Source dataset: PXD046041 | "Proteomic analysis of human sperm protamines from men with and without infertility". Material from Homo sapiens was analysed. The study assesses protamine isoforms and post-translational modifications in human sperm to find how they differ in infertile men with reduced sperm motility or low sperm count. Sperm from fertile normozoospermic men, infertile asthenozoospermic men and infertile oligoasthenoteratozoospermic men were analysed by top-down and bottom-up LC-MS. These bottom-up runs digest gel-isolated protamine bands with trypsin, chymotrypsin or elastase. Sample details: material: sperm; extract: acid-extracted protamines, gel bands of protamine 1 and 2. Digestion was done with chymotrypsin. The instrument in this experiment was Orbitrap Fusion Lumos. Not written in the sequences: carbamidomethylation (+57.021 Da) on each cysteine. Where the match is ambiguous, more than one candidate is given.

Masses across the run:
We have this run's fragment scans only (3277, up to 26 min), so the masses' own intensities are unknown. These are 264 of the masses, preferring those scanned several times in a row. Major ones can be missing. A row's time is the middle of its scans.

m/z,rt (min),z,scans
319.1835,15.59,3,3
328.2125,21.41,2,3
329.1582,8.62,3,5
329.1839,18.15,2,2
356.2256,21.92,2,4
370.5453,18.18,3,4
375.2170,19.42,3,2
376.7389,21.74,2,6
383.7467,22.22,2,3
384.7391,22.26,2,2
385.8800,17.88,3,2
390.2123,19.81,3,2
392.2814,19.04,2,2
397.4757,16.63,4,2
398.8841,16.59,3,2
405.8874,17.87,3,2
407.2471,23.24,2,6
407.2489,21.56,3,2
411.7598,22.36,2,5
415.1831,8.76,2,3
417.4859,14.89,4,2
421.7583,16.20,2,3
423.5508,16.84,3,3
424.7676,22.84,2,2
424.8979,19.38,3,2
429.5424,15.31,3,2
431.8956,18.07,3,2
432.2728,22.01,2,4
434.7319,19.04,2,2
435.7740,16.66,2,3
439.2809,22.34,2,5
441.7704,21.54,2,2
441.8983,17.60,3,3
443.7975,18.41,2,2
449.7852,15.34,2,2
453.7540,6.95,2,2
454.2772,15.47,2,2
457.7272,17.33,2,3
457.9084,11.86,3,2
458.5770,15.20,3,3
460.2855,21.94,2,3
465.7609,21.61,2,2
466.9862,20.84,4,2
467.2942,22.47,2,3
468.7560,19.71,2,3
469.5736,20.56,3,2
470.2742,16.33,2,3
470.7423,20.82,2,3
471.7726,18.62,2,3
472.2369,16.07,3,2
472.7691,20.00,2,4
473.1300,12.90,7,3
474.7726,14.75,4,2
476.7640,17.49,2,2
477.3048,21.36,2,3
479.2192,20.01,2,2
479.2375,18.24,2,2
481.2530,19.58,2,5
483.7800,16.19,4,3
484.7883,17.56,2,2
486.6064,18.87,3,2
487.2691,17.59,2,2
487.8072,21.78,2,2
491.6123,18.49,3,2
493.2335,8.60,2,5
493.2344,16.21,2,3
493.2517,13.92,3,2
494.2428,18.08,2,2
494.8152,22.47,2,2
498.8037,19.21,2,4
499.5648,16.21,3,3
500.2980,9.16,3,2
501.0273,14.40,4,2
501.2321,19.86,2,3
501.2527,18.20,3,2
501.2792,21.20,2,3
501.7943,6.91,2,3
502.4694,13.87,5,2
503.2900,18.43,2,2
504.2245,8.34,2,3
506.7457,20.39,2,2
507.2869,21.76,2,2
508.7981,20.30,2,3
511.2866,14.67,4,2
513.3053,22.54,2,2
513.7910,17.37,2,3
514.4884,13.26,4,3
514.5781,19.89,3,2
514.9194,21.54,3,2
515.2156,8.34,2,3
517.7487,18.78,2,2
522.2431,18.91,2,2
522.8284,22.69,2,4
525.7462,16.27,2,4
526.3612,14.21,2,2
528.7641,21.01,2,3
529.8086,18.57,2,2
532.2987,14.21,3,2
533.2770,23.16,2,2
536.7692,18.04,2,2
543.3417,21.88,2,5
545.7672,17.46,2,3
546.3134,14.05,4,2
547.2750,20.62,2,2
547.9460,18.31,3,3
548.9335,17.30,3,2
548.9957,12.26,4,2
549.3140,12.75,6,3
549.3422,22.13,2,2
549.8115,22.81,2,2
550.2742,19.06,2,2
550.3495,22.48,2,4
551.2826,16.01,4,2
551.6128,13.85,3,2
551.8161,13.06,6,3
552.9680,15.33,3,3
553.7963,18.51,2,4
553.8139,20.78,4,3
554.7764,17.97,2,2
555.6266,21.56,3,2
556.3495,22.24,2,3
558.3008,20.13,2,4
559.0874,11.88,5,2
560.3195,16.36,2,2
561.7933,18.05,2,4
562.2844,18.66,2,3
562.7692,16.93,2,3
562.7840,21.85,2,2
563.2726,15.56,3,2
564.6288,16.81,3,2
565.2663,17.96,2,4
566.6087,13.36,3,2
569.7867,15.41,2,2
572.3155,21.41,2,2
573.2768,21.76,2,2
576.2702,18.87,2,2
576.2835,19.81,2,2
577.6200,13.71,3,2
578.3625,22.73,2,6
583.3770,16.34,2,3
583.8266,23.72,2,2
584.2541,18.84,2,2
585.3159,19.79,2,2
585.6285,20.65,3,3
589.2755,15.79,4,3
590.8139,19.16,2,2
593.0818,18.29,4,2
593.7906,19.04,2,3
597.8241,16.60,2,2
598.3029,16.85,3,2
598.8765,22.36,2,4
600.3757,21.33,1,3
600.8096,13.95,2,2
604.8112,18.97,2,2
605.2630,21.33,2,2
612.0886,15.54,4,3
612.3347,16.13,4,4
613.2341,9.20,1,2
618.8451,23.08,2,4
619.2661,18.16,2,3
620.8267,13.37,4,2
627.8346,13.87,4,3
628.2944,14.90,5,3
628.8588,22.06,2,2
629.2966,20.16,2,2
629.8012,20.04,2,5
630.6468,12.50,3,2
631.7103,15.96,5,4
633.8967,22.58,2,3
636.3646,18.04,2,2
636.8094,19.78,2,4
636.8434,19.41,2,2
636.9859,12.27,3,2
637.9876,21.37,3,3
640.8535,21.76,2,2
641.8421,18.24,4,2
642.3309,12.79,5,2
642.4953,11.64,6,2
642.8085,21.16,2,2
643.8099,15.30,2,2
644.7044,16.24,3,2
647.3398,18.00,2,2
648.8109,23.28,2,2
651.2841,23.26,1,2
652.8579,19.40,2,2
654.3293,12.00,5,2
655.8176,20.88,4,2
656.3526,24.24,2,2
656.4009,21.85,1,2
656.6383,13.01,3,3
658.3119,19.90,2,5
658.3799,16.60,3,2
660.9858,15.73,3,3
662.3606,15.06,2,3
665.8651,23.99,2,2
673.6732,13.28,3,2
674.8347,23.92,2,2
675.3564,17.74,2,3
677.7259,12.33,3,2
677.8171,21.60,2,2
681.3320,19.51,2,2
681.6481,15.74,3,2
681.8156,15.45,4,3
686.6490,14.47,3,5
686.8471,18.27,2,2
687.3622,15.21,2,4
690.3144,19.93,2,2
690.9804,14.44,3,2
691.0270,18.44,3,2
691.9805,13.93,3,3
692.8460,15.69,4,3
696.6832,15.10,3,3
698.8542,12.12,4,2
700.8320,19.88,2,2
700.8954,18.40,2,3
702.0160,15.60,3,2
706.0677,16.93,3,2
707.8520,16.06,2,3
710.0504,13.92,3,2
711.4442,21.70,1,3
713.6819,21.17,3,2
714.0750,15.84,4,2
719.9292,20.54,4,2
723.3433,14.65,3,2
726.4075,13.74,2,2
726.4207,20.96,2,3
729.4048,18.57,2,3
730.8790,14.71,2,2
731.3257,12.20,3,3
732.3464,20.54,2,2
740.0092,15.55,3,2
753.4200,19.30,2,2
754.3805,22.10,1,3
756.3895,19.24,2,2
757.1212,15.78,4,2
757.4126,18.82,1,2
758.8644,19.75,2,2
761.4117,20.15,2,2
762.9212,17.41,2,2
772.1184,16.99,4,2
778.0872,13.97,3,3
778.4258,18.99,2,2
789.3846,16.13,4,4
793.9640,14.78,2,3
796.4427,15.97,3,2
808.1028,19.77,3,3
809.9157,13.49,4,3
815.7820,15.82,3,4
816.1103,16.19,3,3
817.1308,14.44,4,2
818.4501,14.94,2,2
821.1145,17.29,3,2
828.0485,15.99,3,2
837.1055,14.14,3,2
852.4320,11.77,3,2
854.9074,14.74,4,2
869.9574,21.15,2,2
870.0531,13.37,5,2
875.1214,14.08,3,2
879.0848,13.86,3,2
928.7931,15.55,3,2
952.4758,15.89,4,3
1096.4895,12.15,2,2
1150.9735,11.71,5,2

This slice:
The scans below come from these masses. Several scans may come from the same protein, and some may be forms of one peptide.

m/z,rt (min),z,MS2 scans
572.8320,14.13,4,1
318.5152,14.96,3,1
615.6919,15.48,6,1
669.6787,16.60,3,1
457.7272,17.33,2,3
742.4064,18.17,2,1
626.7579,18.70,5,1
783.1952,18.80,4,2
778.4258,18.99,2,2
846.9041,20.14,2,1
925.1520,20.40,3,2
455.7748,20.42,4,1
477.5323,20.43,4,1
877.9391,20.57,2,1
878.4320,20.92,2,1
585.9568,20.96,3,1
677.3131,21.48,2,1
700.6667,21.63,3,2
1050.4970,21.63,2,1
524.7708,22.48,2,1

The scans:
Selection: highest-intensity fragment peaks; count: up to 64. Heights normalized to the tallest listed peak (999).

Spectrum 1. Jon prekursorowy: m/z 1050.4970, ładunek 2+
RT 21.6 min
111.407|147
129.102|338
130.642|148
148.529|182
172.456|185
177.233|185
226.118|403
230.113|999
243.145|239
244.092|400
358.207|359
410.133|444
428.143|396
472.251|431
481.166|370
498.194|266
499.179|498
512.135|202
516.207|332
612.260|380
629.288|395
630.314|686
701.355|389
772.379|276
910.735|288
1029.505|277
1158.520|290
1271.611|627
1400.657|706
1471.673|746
Marked peaks: 230.113: y2 | 358.207: y3 | 472.251: y4 | 630.314: y6 | 701.355: y7 | 1029.505: y10 | 1158.520: y11 | 1271.611: y12 | 1400.657: y13 | 1471.673: y14 | 516.207: b6 | 629.288: b7 | 428.143: b5-NH3 | 498.194: b6-H2O | 499.179: b6-NH3 | 612.260: b7-NH3 | 243.145: internal NK | 244.092: internal DGA
Sequence: SNDGAALAELEEQAASANKPN (confidence 0.99)
From: A-kinase anchor protein 4 (AKAP4, Q5JQC9)

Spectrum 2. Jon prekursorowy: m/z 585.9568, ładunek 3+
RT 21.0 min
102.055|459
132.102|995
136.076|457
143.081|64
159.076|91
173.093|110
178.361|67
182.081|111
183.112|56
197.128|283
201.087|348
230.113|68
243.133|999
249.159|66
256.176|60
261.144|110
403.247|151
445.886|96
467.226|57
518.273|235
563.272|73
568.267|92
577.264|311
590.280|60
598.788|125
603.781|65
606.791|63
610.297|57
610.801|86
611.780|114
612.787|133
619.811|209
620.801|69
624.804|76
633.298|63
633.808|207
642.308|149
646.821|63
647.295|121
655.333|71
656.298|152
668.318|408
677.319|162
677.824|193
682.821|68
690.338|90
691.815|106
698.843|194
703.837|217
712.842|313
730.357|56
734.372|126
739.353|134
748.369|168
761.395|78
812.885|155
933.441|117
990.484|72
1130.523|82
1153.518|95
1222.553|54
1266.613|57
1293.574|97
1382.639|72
Marked peaks: 132.102: y1 | 261.144: y2 | 256.176: b2 | 403.247: b3 | 518.273: b4 | 761.395: b6 | 933.441: b8 | 467.226: b8++ | 1153.518: b10 | 577.264: b10++ | 1266.613: b11 | 633.808: b11++ | 677.319: b12++ | 712.842: b13++ | 748.369: b14++ | 812.885: b15++ | 243.133: y2-H2O | 610.801: y12-H2O++ | 568.267: b10-H2O++ | 624.804: b11-H2O++ | 668.318: b12-H2O++ | 703.837: b13-H2O++ | 739.353: b14-H2O++ | 143.081: internal AA | 159.076: internal SA | 173.093: internal AE-CO | 201.087: internal AE | 230.113: internal SAA | 102.055: imm(E) | 136.076: imm(Y) | 677.824: b12++ isotope
Sequence: RVFDKDGN(+0.98)GYISAAEL (confidence 0.95)
From: Calmodulin-1 (CALM1, P0DP23)

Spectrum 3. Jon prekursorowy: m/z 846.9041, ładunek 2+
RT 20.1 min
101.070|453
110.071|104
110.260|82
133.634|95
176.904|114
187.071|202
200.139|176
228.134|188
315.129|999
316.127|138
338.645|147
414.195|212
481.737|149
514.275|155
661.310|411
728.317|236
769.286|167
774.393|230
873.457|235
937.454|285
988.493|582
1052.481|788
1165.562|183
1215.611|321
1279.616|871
Marked peaks: 514.275: y4 | 661.310: y5 | 774.393: y6 | 937.454: y7 | 1052.481: y8 | 1165.562: y9 | 1279.616: y10 | 187.071: b2 | 315.129: b3 | 414.195: b4 | 873.457: y7-CH4SO | 1215.611: y10-CH4SO | 200.139: internal QV-CO | 228.134: internal QV | 101.070: imm(Q)
Sequence: ADQVNIDYLM(+15.99)NRPQ (confidence 0.98)
From: A-kinase anchor protein 4 (AKAP4, Q5JQC9)

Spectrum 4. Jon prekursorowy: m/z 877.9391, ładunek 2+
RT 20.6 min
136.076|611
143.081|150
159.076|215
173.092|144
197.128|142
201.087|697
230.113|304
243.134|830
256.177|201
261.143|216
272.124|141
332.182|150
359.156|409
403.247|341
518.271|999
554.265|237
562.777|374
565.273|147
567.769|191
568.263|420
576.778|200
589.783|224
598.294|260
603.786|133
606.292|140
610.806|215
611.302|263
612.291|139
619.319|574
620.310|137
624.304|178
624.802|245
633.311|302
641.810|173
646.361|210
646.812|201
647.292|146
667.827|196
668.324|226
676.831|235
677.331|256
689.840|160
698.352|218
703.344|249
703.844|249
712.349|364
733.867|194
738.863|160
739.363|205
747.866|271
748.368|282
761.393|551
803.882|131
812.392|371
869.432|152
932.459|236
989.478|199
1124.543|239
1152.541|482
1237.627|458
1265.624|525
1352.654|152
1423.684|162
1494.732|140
Against scan 2, the neutral mass is about 0.98 Da lighter. Recurring here: that scan's b2, b3, b4, b6 and y2. Shifted by that mass, divided by the ion's charge: that scan's b8 to 932.459, b10 to 1152.541, b10++ to 576.778, b11 to 1265.624, b11++ to 633.311.
Marked peaks: 261.143: y2 | 332.182: y3 | 256.177: b2 | 403.247: b3 | 518.271: b4 | 646.361: b5 | 761.393: b6 | 932.459: b8 | 989.478: b9 | 1152.541: b10 | 576.778: b10++ | 1265.624: b11 | 633.311: b11++ | 1352.654: b12 | 676.831: b12++ | 1423.684: b13 | 712.349: b13++ | 1494.732: b14 | 747.866: b14++ | 812.392: b15++ | 243.134: y2-H2O | 567.769: b10-H2O++ | 568.263: b10-NH3++ | 624.304: b11-H2O++ | 624.802: b11-NH3++ | 667.827: b12-H2O++ | 668.324: b12-NH3++ | 703.344: b13-H2O++ | 703.844: b13-NH3++ | 738.863: b14-H2O++ | 739.363: b14-NH3++ | 803.882: b15-NH3++ | 1124.543: a10 | 1237.627: a11 | 869.432: p-NH3++ | 143.081: internal AA | 159.076: internal SA | 173.092: internal AE-CO | 201.087: internal AE | 230.113: internal SAA | 272.124: internal AAE | 359.156: internal DKD | 136.076: imm(Y) | 677.331: b12++ isotope | 748.368: b14++ isotope
Sequence: RVFDKDGNGYISAAEL (confidence 0.99)
From: Calmodulin-1 (CALM1, P0DP23)

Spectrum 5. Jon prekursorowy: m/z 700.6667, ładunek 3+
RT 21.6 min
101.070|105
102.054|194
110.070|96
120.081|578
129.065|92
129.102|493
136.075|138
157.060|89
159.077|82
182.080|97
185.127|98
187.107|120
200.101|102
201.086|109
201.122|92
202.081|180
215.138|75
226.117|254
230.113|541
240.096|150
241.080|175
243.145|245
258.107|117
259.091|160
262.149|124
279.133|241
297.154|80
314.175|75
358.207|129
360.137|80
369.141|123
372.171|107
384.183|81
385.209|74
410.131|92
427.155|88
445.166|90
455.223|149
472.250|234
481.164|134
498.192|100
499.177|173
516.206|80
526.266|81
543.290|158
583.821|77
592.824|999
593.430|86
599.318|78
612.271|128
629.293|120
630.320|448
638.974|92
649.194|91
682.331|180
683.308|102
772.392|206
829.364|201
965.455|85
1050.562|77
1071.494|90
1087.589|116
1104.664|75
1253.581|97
Same neutral mass as scan 1, at another charge and at about the same time. Shared peaks include that scan's b6, b7, y2, y3, y4 and y6.
Marked peaks: 230.113: y2 | 358.207: y3 | 472.250: y4 | 543.290: y5 | 630.320: y6 | 772.392: y8 | 202.081: b2 | 445.166: b5 | 516.206: b6 | 629.293: b7 | 829.364: b9 | 1071.494: b11 | 455.223: y4-NH3 | 526.266: y5-NH3 | 427.155: b5-H2O | 498.192: b6-H2O | 499.177: b6-NH3 | 200.101: internal GAA | 385.209: internal ALAE | 101.070: imm(Q) | 102.054: imm(E)
Sequence: SNDGAALAELEEQAASANKPN (confidence 0.99)
From: A-kinase anchor protein 4 (AKAP4, Q5JQC9)

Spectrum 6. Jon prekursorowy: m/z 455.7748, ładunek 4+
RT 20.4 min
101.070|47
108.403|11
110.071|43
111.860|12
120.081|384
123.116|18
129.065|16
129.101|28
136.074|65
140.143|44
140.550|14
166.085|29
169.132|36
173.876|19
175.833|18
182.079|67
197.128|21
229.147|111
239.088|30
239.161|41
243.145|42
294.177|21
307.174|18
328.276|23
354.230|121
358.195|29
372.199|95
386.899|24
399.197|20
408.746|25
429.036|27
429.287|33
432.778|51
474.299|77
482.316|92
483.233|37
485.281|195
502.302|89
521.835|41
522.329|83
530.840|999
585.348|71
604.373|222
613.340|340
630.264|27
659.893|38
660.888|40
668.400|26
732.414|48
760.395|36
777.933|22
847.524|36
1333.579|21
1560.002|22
Marked peaks: 432.778: y7++ | 482.316: y8++ | 530.840: y9++ | 354.230: y9+++ | 604.373: y10++ | 668.400: y11++ | 372.199: b4 | 485.281: b5 | 243.145: b5++ | 613.340: b6 | 307.174: b6++ | 847.524: y7-NH3 | 522.329: y9-NH3++ | 659.893: y11-NH3++ | 585.348: a6 | 129.065: internal AG | 169.132: internal PV-CO | 197.128: internal PV | 101.070: imm(Q) | 110.071: imm(H) | 120.081: imm(F)
Sequence: SRAGLQFPVGRIHRLL (confidence 0.90)
From: Histone H2A type 1-A (H2AC1, Q96QV6)

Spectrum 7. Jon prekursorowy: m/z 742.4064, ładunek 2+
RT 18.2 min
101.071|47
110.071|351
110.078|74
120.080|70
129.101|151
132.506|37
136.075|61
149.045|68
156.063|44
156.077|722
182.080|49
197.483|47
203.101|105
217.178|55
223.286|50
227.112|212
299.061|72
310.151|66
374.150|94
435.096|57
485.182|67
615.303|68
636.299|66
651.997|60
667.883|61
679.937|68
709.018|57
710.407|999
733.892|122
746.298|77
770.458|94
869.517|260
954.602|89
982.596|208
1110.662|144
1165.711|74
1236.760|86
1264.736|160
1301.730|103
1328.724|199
Marked peaks: 156.077: y1 | 227.112: y2 | 374.150: y3 | 615.303: y5 | 770.458: b7 | 869.517: b8 | 982.596: b9 | 1110.662: b10 | 1328.724: b12 | 310.151: y3-CH4SO | 485.182: y4-NH3 | 1264.736: b12-CH4SO | 954.602: a9 | 710.407: p-CH4SO++ | 733.892: p-NH3++ | 101.071: imm(Q) | 110.071: imm(H)
Sequence: VNRLSSLVIQM(+15.99)AH (confidence 0.99)
From: A-kinase anchor protein 4 (AKAP4, Q5JQC9)

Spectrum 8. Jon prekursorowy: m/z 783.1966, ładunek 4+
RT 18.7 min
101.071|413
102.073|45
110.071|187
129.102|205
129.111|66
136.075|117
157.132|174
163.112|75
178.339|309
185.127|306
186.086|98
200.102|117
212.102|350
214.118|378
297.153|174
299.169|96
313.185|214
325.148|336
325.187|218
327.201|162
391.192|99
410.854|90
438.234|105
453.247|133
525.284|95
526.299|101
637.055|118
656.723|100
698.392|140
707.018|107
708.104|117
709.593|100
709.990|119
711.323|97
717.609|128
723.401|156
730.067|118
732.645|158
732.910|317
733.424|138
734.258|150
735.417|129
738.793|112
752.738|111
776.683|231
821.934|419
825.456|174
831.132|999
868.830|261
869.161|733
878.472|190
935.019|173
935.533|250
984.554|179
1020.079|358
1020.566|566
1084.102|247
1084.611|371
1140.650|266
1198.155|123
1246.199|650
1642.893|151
Marked peaks: 698.392: y6 | 1642.893: y14 | 821.934: y14++ | 878.472: y15++ | 935.019: y16++ | 984.554: y17++ | 1020.079: y18++ | 1084.102: y19++ | 1140.650: y20++ | 1246.199: y22++ | 831.132: y22+++ | 868.830: y23+++ | 185.127: b2 | 313.185: b3 | 526.299: b6 | 129.102: y1-H2O | 157.132: a2 | 214.118: internal GGV | 299.169: internal QAV | 325.187: internal LPN | 327.201: internal GGVL | 453.247: internal PNIQ | 101.071: imm(Q) | 110.071: imm(H) | 102.073: imm(Q) isotope | 869.161: y23+++ isotope | 1084.611: y19++ isotope
Sequence: IAQGGVLPNIQAVLLPKKTESHHHKAQSK (confidence 0.90)
From: Histone H2A type 1-A (H2AC1, Q96QV6)

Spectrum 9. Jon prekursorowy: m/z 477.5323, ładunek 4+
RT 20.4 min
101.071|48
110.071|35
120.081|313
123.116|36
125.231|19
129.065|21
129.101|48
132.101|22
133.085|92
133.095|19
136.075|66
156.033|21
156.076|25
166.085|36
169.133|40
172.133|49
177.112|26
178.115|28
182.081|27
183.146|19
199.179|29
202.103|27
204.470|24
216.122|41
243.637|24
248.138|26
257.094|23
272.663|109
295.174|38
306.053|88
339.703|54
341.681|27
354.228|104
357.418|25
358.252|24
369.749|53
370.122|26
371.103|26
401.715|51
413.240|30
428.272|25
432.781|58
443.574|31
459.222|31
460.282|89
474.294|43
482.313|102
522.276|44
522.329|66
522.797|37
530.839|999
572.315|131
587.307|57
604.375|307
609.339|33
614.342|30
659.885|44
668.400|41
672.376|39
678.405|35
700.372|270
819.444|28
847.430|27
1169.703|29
Relative to scan 6, the neutral mass is about 87.03 Da heavier. The peaks in common include scan 6's y7++, y8++, y9++, y9+++, y10++ and y11++. Moved by the same mass: that scan's b4 to 459.222 (b5 here), b5 to 572.315 (b6 here), b6 to 700.372 (b7 here).
Marked peaks: 132.101: y1 | 432.781: y7++ | 482.313: y8++ | 530.839: y9++ | 354.228: y9+++ | 604.375: y10++ | 668.400: y11++ | 459.222: b5 | 572.315: b6 | 700.372: b7 | 847.430: b8 | 522.276: b10++ | 522.329: y9-NH3++ | 659.885: y11-NH3++ | 341.681: b7-H2O++ | 672.376: a7 | 819.444: a8 | 129.065: internal AG | 101.071: imm(Q) | 110.071: imm(H) | 120.081: imm(F)
Sequence: SSRAGLQFPVGRIHRLL (confidence 0.90)
From: Histone H2A type 1-A (H2AC1, Q96QV6)

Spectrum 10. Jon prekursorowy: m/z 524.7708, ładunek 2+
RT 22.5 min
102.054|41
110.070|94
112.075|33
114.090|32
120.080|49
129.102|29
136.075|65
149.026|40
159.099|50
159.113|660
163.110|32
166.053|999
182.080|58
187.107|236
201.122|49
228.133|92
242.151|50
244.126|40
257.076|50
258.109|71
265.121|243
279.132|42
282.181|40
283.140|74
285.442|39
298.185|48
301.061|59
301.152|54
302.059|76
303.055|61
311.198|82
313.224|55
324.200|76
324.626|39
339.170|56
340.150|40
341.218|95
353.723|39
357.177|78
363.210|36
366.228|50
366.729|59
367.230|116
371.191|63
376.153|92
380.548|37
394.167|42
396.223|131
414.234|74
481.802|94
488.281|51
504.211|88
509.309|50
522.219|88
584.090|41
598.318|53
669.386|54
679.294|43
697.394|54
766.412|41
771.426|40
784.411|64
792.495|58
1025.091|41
Marked peaks: 166.053: y1 | 265.121: y2 | 394.167: y3 | 522.219: y4 | 187.107: b2 | 244.126: b3 | 301.152: b4 | 414.234: b5 | 784.411: b8 | 201.122: y2-CH4SO | 376.153: y3-H2O | 504.211: y4-H2O | 283.140: b4-H2O | 396.223: b5-H2O | 509.309: b6-H2O | 766.412: b8-H2O | 159.113: a2 | 228.133: internal GGL | 242.151: internal LQ | 258.109: internal QE | 341.218: internal GGLL | 357.177: internal QEV | 371.191: internal LQE | 102.054: imm(E)
Sequence: SVGGLLQEVM(+15.99) (confidence 0.99)
From: A-kinase anchor protein 4 (AKAP4, Q5JQC9)

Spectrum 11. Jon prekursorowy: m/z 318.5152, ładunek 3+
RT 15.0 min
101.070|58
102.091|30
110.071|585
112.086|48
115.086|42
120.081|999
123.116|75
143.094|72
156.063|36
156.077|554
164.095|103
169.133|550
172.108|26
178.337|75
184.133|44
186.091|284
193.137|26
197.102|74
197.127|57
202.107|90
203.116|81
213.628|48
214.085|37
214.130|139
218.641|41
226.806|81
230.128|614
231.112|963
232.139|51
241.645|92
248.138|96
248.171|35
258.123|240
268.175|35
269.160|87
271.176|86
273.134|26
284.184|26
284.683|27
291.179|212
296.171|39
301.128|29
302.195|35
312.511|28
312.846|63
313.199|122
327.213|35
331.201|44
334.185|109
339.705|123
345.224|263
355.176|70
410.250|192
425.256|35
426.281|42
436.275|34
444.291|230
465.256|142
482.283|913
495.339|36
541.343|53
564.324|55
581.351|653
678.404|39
Marked peaks: 156.077: y1 | 269.160: y2 | 425.256: y3 | 482.283: y4 | 241.645: y4++ | 581.351: y5 | 291.179: y5++ | 678.404: y6 | 339.705: y6++ | 226.806: y6+++ | 465.256: y4-NH3 | 564.324: y5-NH3 | 258.123: b2-H2O | 355.176: b3-H2O | 334.185: b6-H2O++ | 101.070: a1 | 248.138: a2 | 312.511: p-H2O+++ | 169.133: internal PV-CO | 197.127: internal PV | 214.130: internal GR | 313.199: internal VGR | 327.213: internal GRI | 410.250: internal PVGR | 426.281: internal VGRI | 110.071: imm(H) | 112.086: imm(R-NH3) | 120.081: imm(F)
Sequence: QFPVGRIH (confidence 0.99)
From: Histone H2A type 1-A (H2AC1, Q96QV6) (or a close relative)

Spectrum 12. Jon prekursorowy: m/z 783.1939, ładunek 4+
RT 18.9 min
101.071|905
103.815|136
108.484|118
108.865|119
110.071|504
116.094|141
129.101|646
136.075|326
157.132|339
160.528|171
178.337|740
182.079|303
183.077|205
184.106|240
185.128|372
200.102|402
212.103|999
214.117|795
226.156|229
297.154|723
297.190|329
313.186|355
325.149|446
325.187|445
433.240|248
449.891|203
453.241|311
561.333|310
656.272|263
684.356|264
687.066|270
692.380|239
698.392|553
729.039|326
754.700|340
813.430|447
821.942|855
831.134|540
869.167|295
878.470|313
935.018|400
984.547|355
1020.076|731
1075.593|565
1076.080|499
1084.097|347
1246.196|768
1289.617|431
The same precursor as scan 8 and at about the same time. Recurring here: scan 8's y14++, y15++, y16++, y17++, y18++, y19++, y22++ and y22+++.
Marked peaks: 433.240: y4 | 561.333: y5 | 698.392: y6 | 1289.617: y11 | 821.942: y14++ | 878.470: y15++ | 935.018: y16++ | 984.547: y17++ | 1020.076: y18++ | 1084.097: y19++ | 1246.196: y22++ | 831.134: y22+++ | 185.128: b2 | 313.186: b3 | 129.101: y1-H2O | 813.430: y14-NH3++ | 1075.593: y19-NH3++ | 157.132: a2 | 184.106: internal PN-CO | 200.102: internal AQ | 212.103: internal PN | 214.117: internal GGV | 226.156: internal PK | 325.187: internal LPN | 453.241: internal PNIQ | 101.071: imm(Q) | 110.071: imm(H)
Sequence: IAQGGVLPNIQAVLLPKKTESHHHKAQSK (confidence 0.90)
From: Histone H2A type 1-A (H2AC1, Q96QV6)

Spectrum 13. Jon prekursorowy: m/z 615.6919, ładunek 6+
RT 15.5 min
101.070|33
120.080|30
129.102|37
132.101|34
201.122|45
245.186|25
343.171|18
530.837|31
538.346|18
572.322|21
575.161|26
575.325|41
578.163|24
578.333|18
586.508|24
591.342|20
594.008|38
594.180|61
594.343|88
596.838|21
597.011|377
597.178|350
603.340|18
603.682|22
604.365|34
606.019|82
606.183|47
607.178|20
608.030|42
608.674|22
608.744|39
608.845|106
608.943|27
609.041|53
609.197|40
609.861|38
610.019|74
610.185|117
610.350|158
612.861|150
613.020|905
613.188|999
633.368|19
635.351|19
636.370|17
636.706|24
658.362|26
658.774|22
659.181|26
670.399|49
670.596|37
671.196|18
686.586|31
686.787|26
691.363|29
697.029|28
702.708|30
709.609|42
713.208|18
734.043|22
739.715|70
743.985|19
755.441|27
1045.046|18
Marked peaks: 132.101: y1 | 245.186: y2 | 538.346: y4 | 530.837: y9++ | 604.365: y10++ | 636.370: y17+++ | 594.180: y33^6 | 343.171: b3 | 101.070: imm(Q) | 120.080: imm(F) | 594.343: y33^6 isotope | 636.706: y17+++ isotope
Sequence: (+42.01)-SGRGKQGGKARAKSKSRSSRAGLQFPVGRIHRLL (confidence 0.25); or none of these (confidence 0.75)
From: Histone H2A type 1-A (H2AC1, Q96QV6), if the peptide is right

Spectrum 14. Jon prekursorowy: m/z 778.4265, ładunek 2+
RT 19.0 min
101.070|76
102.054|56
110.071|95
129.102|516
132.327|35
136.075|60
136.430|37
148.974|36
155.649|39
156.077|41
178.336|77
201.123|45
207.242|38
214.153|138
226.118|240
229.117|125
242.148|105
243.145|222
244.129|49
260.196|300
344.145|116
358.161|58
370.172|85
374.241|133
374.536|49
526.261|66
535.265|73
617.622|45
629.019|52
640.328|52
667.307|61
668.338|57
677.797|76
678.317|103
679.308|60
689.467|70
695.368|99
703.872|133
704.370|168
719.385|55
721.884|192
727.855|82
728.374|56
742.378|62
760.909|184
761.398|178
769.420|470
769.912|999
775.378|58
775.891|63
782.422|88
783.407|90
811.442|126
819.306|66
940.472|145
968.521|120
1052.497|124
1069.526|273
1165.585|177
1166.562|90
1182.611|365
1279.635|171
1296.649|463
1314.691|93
Marked peaks: 260.196: y2 | 374.241: y3 | 1314.691: y11 | 242.148: b2 | 811.442: b7 | 940.472: b8 | 1069.526: b9 | 535.265: b9++ | 1182.611: b10 | 1296.649: b11 | 728.374: y6-NH3 | 1052.497: b9-NH3 | 526.261: b9-H2O++ | 1165.585: b10-NH3 | 1279.635: b11-NH3 | 703.872: b12-H2O++ | 704.370: b12-NH3++ | 101.070: a1 | 214.153: a2 | 769.420: p-H2O++ | 769.912: p-NH3++ | 243.145: internal NK | 102.054: imm(E)
Sequence: QLAIRNDEELNKL (confidence 0.99)
From: Histone H2A type 1-A (H2AC1, Q96QV6) (or a close relative)

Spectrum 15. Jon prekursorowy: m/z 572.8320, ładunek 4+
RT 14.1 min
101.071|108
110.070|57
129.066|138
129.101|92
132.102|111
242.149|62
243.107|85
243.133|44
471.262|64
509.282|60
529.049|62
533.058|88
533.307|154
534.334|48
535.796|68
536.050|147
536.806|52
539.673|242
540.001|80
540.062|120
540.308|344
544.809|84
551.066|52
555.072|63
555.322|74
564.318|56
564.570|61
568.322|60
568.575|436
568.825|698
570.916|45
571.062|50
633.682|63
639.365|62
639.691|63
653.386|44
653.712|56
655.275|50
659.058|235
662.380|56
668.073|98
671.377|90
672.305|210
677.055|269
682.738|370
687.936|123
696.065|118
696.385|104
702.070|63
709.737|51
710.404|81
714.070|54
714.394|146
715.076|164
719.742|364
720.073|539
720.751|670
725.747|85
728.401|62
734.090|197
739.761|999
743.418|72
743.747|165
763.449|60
Marked peaks: 132.102: y1 | 763.449: y6 | 687.936: y11++ | 539.673: y13+++ | 659.058: y16+++ | 682.738: y17+++ | 720.751: y18+++ | 739.761: y19+++ | 555.072: y19++++ | 129.066: b2 | 243.107: b3 | 672.305: b7 | 639.365: b17+++ | 677.055: b18+++ | 719.742: b19+++ | 242.149: y2-H2O | 243.133: y2-NH3 | 655.275: b7-NH3 | 101.071: a2 | 568.322: p-H2O++++ | 568.575: p-NH3++++ | 110.070: imm(H) | 555.322: y19++++ isotope | 568.825: p-NH3++++ isotope | 720.073: b19+++ isotope
Sequence: AGNASRDNKKTRIIPRHLQL (confidence 0.99)
From: Histone H2A type 1-A (H2AC1, Q96QV6)

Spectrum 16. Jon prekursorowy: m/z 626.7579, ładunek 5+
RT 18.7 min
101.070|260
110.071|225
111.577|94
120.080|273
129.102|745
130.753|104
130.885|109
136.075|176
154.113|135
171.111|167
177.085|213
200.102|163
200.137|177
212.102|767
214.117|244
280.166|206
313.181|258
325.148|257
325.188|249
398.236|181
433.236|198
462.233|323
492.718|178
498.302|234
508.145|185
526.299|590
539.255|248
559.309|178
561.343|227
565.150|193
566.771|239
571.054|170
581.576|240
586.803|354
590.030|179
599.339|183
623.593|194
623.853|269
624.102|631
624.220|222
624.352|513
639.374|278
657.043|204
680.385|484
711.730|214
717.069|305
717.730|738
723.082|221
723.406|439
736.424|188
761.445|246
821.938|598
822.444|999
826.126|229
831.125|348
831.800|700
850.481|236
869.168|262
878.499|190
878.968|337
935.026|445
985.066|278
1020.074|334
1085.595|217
The same neutral mass as scan 8, in a different charge state and at about the same time. Shared peaks include that scan's b3, b6, y14++, y16++, y18++ and y22+++.
Marked peaks: 433.236: y4 | 561.343: y5 | 821.938: y14++ | 878.499: y15++ | 935.026: y16++ | 1020.074: y18++ | 680.385: y18+++ | 723.082: y19+++ | 831.125: y22+++ | 313.181: b3 | 526.299: b6 | 639.374: b7 | 736.424: b8 | 850.481: b9 | 129.102: y1-H2O | 498.302: a6 | 214.117: internal GGV | 325.188: internal LPN | 101.070: imm(Q) | 110.071: imm(H) | 822.444: y14++ isotope
Sequence: IAQGGVLPNIQAVLLPKKTESHHHKAQSK (confidence 0.90)
From: Histone H2A type 1-A (H2AC1, Q96QV6)

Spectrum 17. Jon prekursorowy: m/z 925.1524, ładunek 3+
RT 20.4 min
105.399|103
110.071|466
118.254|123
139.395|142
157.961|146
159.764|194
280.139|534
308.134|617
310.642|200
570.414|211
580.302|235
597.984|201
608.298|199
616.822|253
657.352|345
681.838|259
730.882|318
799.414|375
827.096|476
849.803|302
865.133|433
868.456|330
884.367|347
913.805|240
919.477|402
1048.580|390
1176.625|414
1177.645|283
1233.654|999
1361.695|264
Marked peaks: 580.302: y4 | 1048.580: y8 | 1176.625: y9 | 657.352: y10++ | 1233.654: y20++ | 868.456: y21+++ | 308.134: b3 | 616.822: b11++ | 1361.695: b12 | 730.882: b13++ | 799.414: b14++ | 608.298: b11-NH3++ | 280.139: a3 | 919.477: p-NH3+++ | 110.071: imm(H)
Sequence: (+42.01)-AGHPKERVVTDEVHQNQILRELY (confidence 0.90)
From: Protein CFAP144P1 (CFAP144P1, Q6ZVS7)

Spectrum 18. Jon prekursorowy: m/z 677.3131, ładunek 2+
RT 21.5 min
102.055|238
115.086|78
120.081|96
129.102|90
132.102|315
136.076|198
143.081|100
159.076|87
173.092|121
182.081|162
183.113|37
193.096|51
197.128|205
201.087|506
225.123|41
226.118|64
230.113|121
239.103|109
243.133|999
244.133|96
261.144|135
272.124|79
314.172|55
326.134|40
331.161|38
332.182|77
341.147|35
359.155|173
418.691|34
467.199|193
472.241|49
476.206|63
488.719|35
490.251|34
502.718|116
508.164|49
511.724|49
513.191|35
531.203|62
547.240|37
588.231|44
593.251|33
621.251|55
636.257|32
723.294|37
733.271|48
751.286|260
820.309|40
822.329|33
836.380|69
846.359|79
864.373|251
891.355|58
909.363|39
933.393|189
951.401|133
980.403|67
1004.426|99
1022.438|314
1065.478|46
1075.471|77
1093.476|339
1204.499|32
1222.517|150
Relative to scan 2, this peptide measures about 402.24 Da lighter. The peaks in common include scan 2's y1 and y2. Shifted by that mass, divided by the ion's charge: that scan's b6 to 359.155 (b3 here), b8 to 531.203 (b5 here), b10 to 751.286 (b7 here), b11 to 864.373 (b8 here), b12++ to 476.206 (b9++ here).
Marked peaks: 132.102: y1 | 261.144: y2 | 332.182: y3 | 490.251: y5 | 359.155: b3 | 531.203: b5 | 588.231: b6 | 751.286: b7 | 864.373: b8 | 951.401: b9 | 476.206: b9++ | 1022.438: b10 | 511.724: b10++ | 1093.476: b11 | 547.240: b11++ | 1222.517: b12 | 243.133: y2-H2O | 314.172: y3-H2O | 472.241: y5-H2O | 226.118: b2-H2O | 341.147: b3-H2O | 513.191: b5-H2O | 733.271: b7-H2O | 846.359: b8-H2O | 933.393: b9-H2O | 467.199: b9-H2O++ | 1004.426: b10-H2O | 502.718: b10-H2O++ | 1075.471: b11-H2O | 1204.499: b12-H2O | 331.161: a3 | 723.294: a7 | 836.380: a8 | 1065.478: a11 | 115.086: internal AA-CO | 143.081: internal AA | 159.076: internal SA | 173.092: internal AE-CO | 201.087: internal AE | 230.113: internal SAA | 272.124: internal AAE | 102.055: imm(E) | 136.076: imm(Y)
Sequence: DKDGN(+0.98)GYISAAEL (confidence 0.98)
From: Calmodulin-1 (CALM1, P0DP23)

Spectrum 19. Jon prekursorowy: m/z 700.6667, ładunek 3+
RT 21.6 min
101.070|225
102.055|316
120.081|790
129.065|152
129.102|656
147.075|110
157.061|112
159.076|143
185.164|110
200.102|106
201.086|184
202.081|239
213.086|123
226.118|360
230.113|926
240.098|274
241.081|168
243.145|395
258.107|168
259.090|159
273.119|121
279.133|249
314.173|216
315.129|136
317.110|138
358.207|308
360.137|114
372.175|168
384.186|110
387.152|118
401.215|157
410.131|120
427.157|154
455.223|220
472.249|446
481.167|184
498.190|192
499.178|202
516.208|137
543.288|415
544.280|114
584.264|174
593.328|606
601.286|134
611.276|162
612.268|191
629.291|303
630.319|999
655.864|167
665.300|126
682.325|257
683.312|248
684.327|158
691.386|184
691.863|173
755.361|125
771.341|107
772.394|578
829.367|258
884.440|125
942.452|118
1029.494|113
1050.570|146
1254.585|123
The same precursor as scan 5 and at about the same time. Shared peaks include scan 5's b7, b9, y2, y3, y4, y5, y6 and y8.
Marked peaks: 230.113: y2 | 358.207: y3 | 472.249: y4 | 543.288: y5 | 630.319: y6 | 772.394: y8 | 1029.494: y10 | 202.081: b2 | 317.110: b3 | 516.208: b6 | 629.291: b7 | 829.367: b9 | 942.452: b10 | 213.086: y2-NH3 | 455.223: y4-NH3 | 684.327: y7-NH3 | 755.361: y8-NH3 | 1254.585: y12-NH3 | 427.157: b5-H2O | 498.190: b6-H2O | 499.178: b6-NH3 | 611.276: b7-H2O | 612.268: b7-NH3 | 129.065: internal GA | 159.076: internal AS | 200.102: internal QA | 201.086: internal AE | 240.098: internal EQ-H2O | 241.081: internal EE-H2O | 243.145: internal NK | 258.107: internal EQ | 259.090: internal EE | 273.119: internal SAN | 314.173: internal LAE | 315.129: internal DGAA | 372.175: internal ELE | 387.152: internal EEQ | 401.215: internal SANK | 101.070: imm(Q) | 102.055: imm(E)
Sequence: SNDGAALAELEEQAASANKPN (confidence 0.99)
From: A-kinase anchor protein 4 (AKAP4, Q5JQC9)

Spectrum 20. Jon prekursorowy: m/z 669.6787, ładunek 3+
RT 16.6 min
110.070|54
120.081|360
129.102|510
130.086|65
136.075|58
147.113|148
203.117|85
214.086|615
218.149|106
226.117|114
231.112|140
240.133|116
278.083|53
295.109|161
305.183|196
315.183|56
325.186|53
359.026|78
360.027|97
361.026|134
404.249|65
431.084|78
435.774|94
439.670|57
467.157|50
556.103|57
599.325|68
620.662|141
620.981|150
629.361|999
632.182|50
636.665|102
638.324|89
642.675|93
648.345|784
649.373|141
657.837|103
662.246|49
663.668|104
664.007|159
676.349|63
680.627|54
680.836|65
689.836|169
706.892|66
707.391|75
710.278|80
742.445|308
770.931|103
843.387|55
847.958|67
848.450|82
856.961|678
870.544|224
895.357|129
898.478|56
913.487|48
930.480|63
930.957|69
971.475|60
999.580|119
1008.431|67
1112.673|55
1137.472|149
Marked peaks: 147.113: y1 | 218.149: y2 | 305.183: y3 | 404.249: y4 | 629.361: y6 | 315.183: y6++ | 742.445: y7 | 870.544: y8 | 435.774: y8++ | 999.580: y9 | 1112.673: y10 | 649.373: y12++ | 706.892: y13++ | 770.931: y14++ | 856.961: y16++ | 930.480: y17++ | 295.109: b2 | 467.157: b4 | 710.278: b6 | 895.357: b8 | 1008.431: b9 | 1137.472: b10 | 689.836: b12++ | 930.957: b17++ | 129.102: y1-H2O | 130.086: y1-NH3 | 847.958: y16-H2O++ | 848.450: y16-NH3++ | 898.478: y17-CH4SO++ | 231.112: b2-CH4SO | 439.670: b8-NH3++ | 680.836: b12-H2O++ | 648.345: p-CH4SO+++ | 663.668: p-H2O+++ | 664.007: p-NH3+++ | 226.117: internal PQ | 325.186: internal PQV | 120.081: imm(F) | 707.391: y13++ isotope
Sequence: FM(+15.99)GDKDGQLEKLPQVSAK (confidence 0.99)
From: A-kinase anchor protein 4 (AKAP4, Q5JQC9)

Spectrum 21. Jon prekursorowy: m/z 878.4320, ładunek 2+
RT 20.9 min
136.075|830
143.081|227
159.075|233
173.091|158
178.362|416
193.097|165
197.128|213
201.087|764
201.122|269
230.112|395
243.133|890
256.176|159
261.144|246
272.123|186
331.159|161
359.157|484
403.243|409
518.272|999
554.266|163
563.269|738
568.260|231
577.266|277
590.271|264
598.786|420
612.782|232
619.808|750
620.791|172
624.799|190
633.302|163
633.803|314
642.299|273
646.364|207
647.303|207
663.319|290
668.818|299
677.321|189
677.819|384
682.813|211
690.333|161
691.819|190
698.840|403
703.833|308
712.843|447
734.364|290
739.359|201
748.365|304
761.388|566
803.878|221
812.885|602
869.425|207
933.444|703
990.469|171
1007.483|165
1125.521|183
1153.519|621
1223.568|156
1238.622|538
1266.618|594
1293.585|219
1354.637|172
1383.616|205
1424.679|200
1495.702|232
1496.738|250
Same neutral mass as scan 2, in a different charge state and at about the same time. Shared peaks include scan 2's b10++, b11, b11++, b12++, b13++, b14++, b15++ and y2.
Marked peaks: 261.144: y2 | 619.808: y12++ | 256.176: b2 | 403.243: b3 | 518.272: b4 | 646.364: b5 | 761.388: b6 | 933.444: b8 | 990.469: b9 | 1153.519: b10 | 577.266: b10++ | 1266.618: b11 | 633.803: b11++ | 677.321: b12++ | 1424.679: b13 | 712.843: b13++ | 1495.702: b14 | 748.365: b14++ | 812.885: b15++ | 243.133: y2-H2O | 568.260: b10-H2O++ | 624.799: b11-H2O++ | 668.818: b12-NH3++ | 703.833: b13-H2O++ | 739.359: b14-H2O++ | 803.878: b15-H2O++ | 869.425: p-H2O++ | 143.081: internal AA | 159.075: internal SA | 173.091: internal AE-CO | 201.087: internal AE | 201.122: internal IS | 230.112: internal SAA | 272.123: internal AAE | 359.157: internal DKD | 136.075: imm(Y)
Sequence: RVFDKDGN(+0.98)GYISAAEL (confidence 0.98)
From: Calmodulin-1 (CALM1, P0DP23)

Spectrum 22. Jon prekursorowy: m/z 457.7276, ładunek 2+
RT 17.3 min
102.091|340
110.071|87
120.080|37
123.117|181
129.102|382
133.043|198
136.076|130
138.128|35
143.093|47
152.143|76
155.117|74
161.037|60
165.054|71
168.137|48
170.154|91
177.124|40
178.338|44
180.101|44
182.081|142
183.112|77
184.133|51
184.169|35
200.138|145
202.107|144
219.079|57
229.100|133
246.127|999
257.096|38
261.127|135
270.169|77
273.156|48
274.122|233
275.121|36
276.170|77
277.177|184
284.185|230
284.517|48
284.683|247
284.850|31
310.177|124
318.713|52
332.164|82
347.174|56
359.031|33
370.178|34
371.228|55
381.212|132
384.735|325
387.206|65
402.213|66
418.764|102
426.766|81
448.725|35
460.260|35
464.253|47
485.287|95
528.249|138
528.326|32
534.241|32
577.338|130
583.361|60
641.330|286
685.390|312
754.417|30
Marked peaks: 182.081: y1 | 310.177: y2 | 381.212: y3 | 528.249: y4 | 641.330: y5 | 754.417: y6 | 274.122: b2 | 387.206: b3 | 534.241: b4 | 464.253: y4-CH4SO | 577.338: y5-CH4SO | 133.043: a1 | 246.127: a2 | 448.725: p-H2O++ | 332.164: internal IM(+15.99)A | 347.174: internal M(+15.99)AK | 460.260: internal IM(+15.99)AK | 136.076: imm(Y)
Sequence: CLIM(+15.99)AKY (confidence 0.98)
From: A-kinase anchor protein 4 (AKAP4, Q5JQC9)

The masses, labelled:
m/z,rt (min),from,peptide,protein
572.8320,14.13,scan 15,AGNASRDNKKTRIIPRHLQL,H2AC1
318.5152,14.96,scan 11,QFPVGRIH,H2AC1 (or a close relative)
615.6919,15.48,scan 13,(+42.01)-SGRGKQGGKARAKSKSRSSRAGLQFPVGRIHRLL (only a guess),"H2AC1, if the peptide is right"
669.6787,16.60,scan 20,FM(+15.99)GDKDGQLEKLPQVSAK,AKAP4
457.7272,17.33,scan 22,CLIM(+15.99)AKY,AKAP4
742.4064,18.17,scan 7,VNRLSSLVIQM(+15.99)AH,AKAP4
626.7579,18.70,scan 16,IAQGGVLPNIQAVLLPKKTESHHHKAQSK,H2AC1
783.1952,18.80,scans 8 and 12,IAQGGVLPNIQAVLLPKKTESHHHKAQSK,H2AC1
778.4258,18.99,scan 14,QLAIRNDEELNKL,H2AC1 (or a close relative)
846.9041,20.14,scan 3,ADQVNIDYLM(+15.99)NRPQ,AKAP4
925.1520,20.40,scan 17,(+42.01)-AGHPKERVVTDEVHQNQILRELY,CFAP144P1
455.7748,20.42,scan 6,SRAGLQFPVGRIHRLL,H2AC1
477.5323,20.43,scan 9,SSRAGLQFPVGRIHRLL,H2AC1
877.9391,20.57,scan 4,RVFDKDGNGYISAAEL,CALM1
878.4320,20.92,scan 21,RVFDKDGN(+0.98)GYISAAEL,CALM1
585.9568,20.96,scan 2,RVFDKDGN(+0.98)GYISAAEL,CALM1
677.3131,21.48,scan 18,DKDGN(+0.98)GYISAAEL,CALM1
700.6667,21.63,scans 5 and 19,SNDGAALAELEEQAASANKPN,AKAP4
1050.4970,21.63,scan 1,SNDGAALAELEEQAASANKPN,AKAP4
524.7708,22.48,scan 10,SVGGLLQEVM(+15.99),AKAP4

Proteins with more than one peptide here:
- Scans 1, 3, 5, 7, 10, 19, 20 and 22: 6 peptides of A-kinase anchor protein 4 (AKAP4, Q5JQC9). These scans cover residues 160-173, 221-233, 708-735, 793-810 and 817-826 of its 854 residues.
- Scans 2, 4, 18 and 21: 2 peptides of Calmodulin-1 (CALM1, P0DP23). These scans cover residues 91-106 of its 149 residues.
- Scans 6, 8, 9, 11, 12, 14, 15 and 16: 6 peptides of Histone H2A type 1-A (H2AC1, Q96QV6). These scans cover residues 19-35, 67-97 and 103-131 of its 131 residues. 2 of the peptides could also come from a close relative. Scan 13 may belong here too.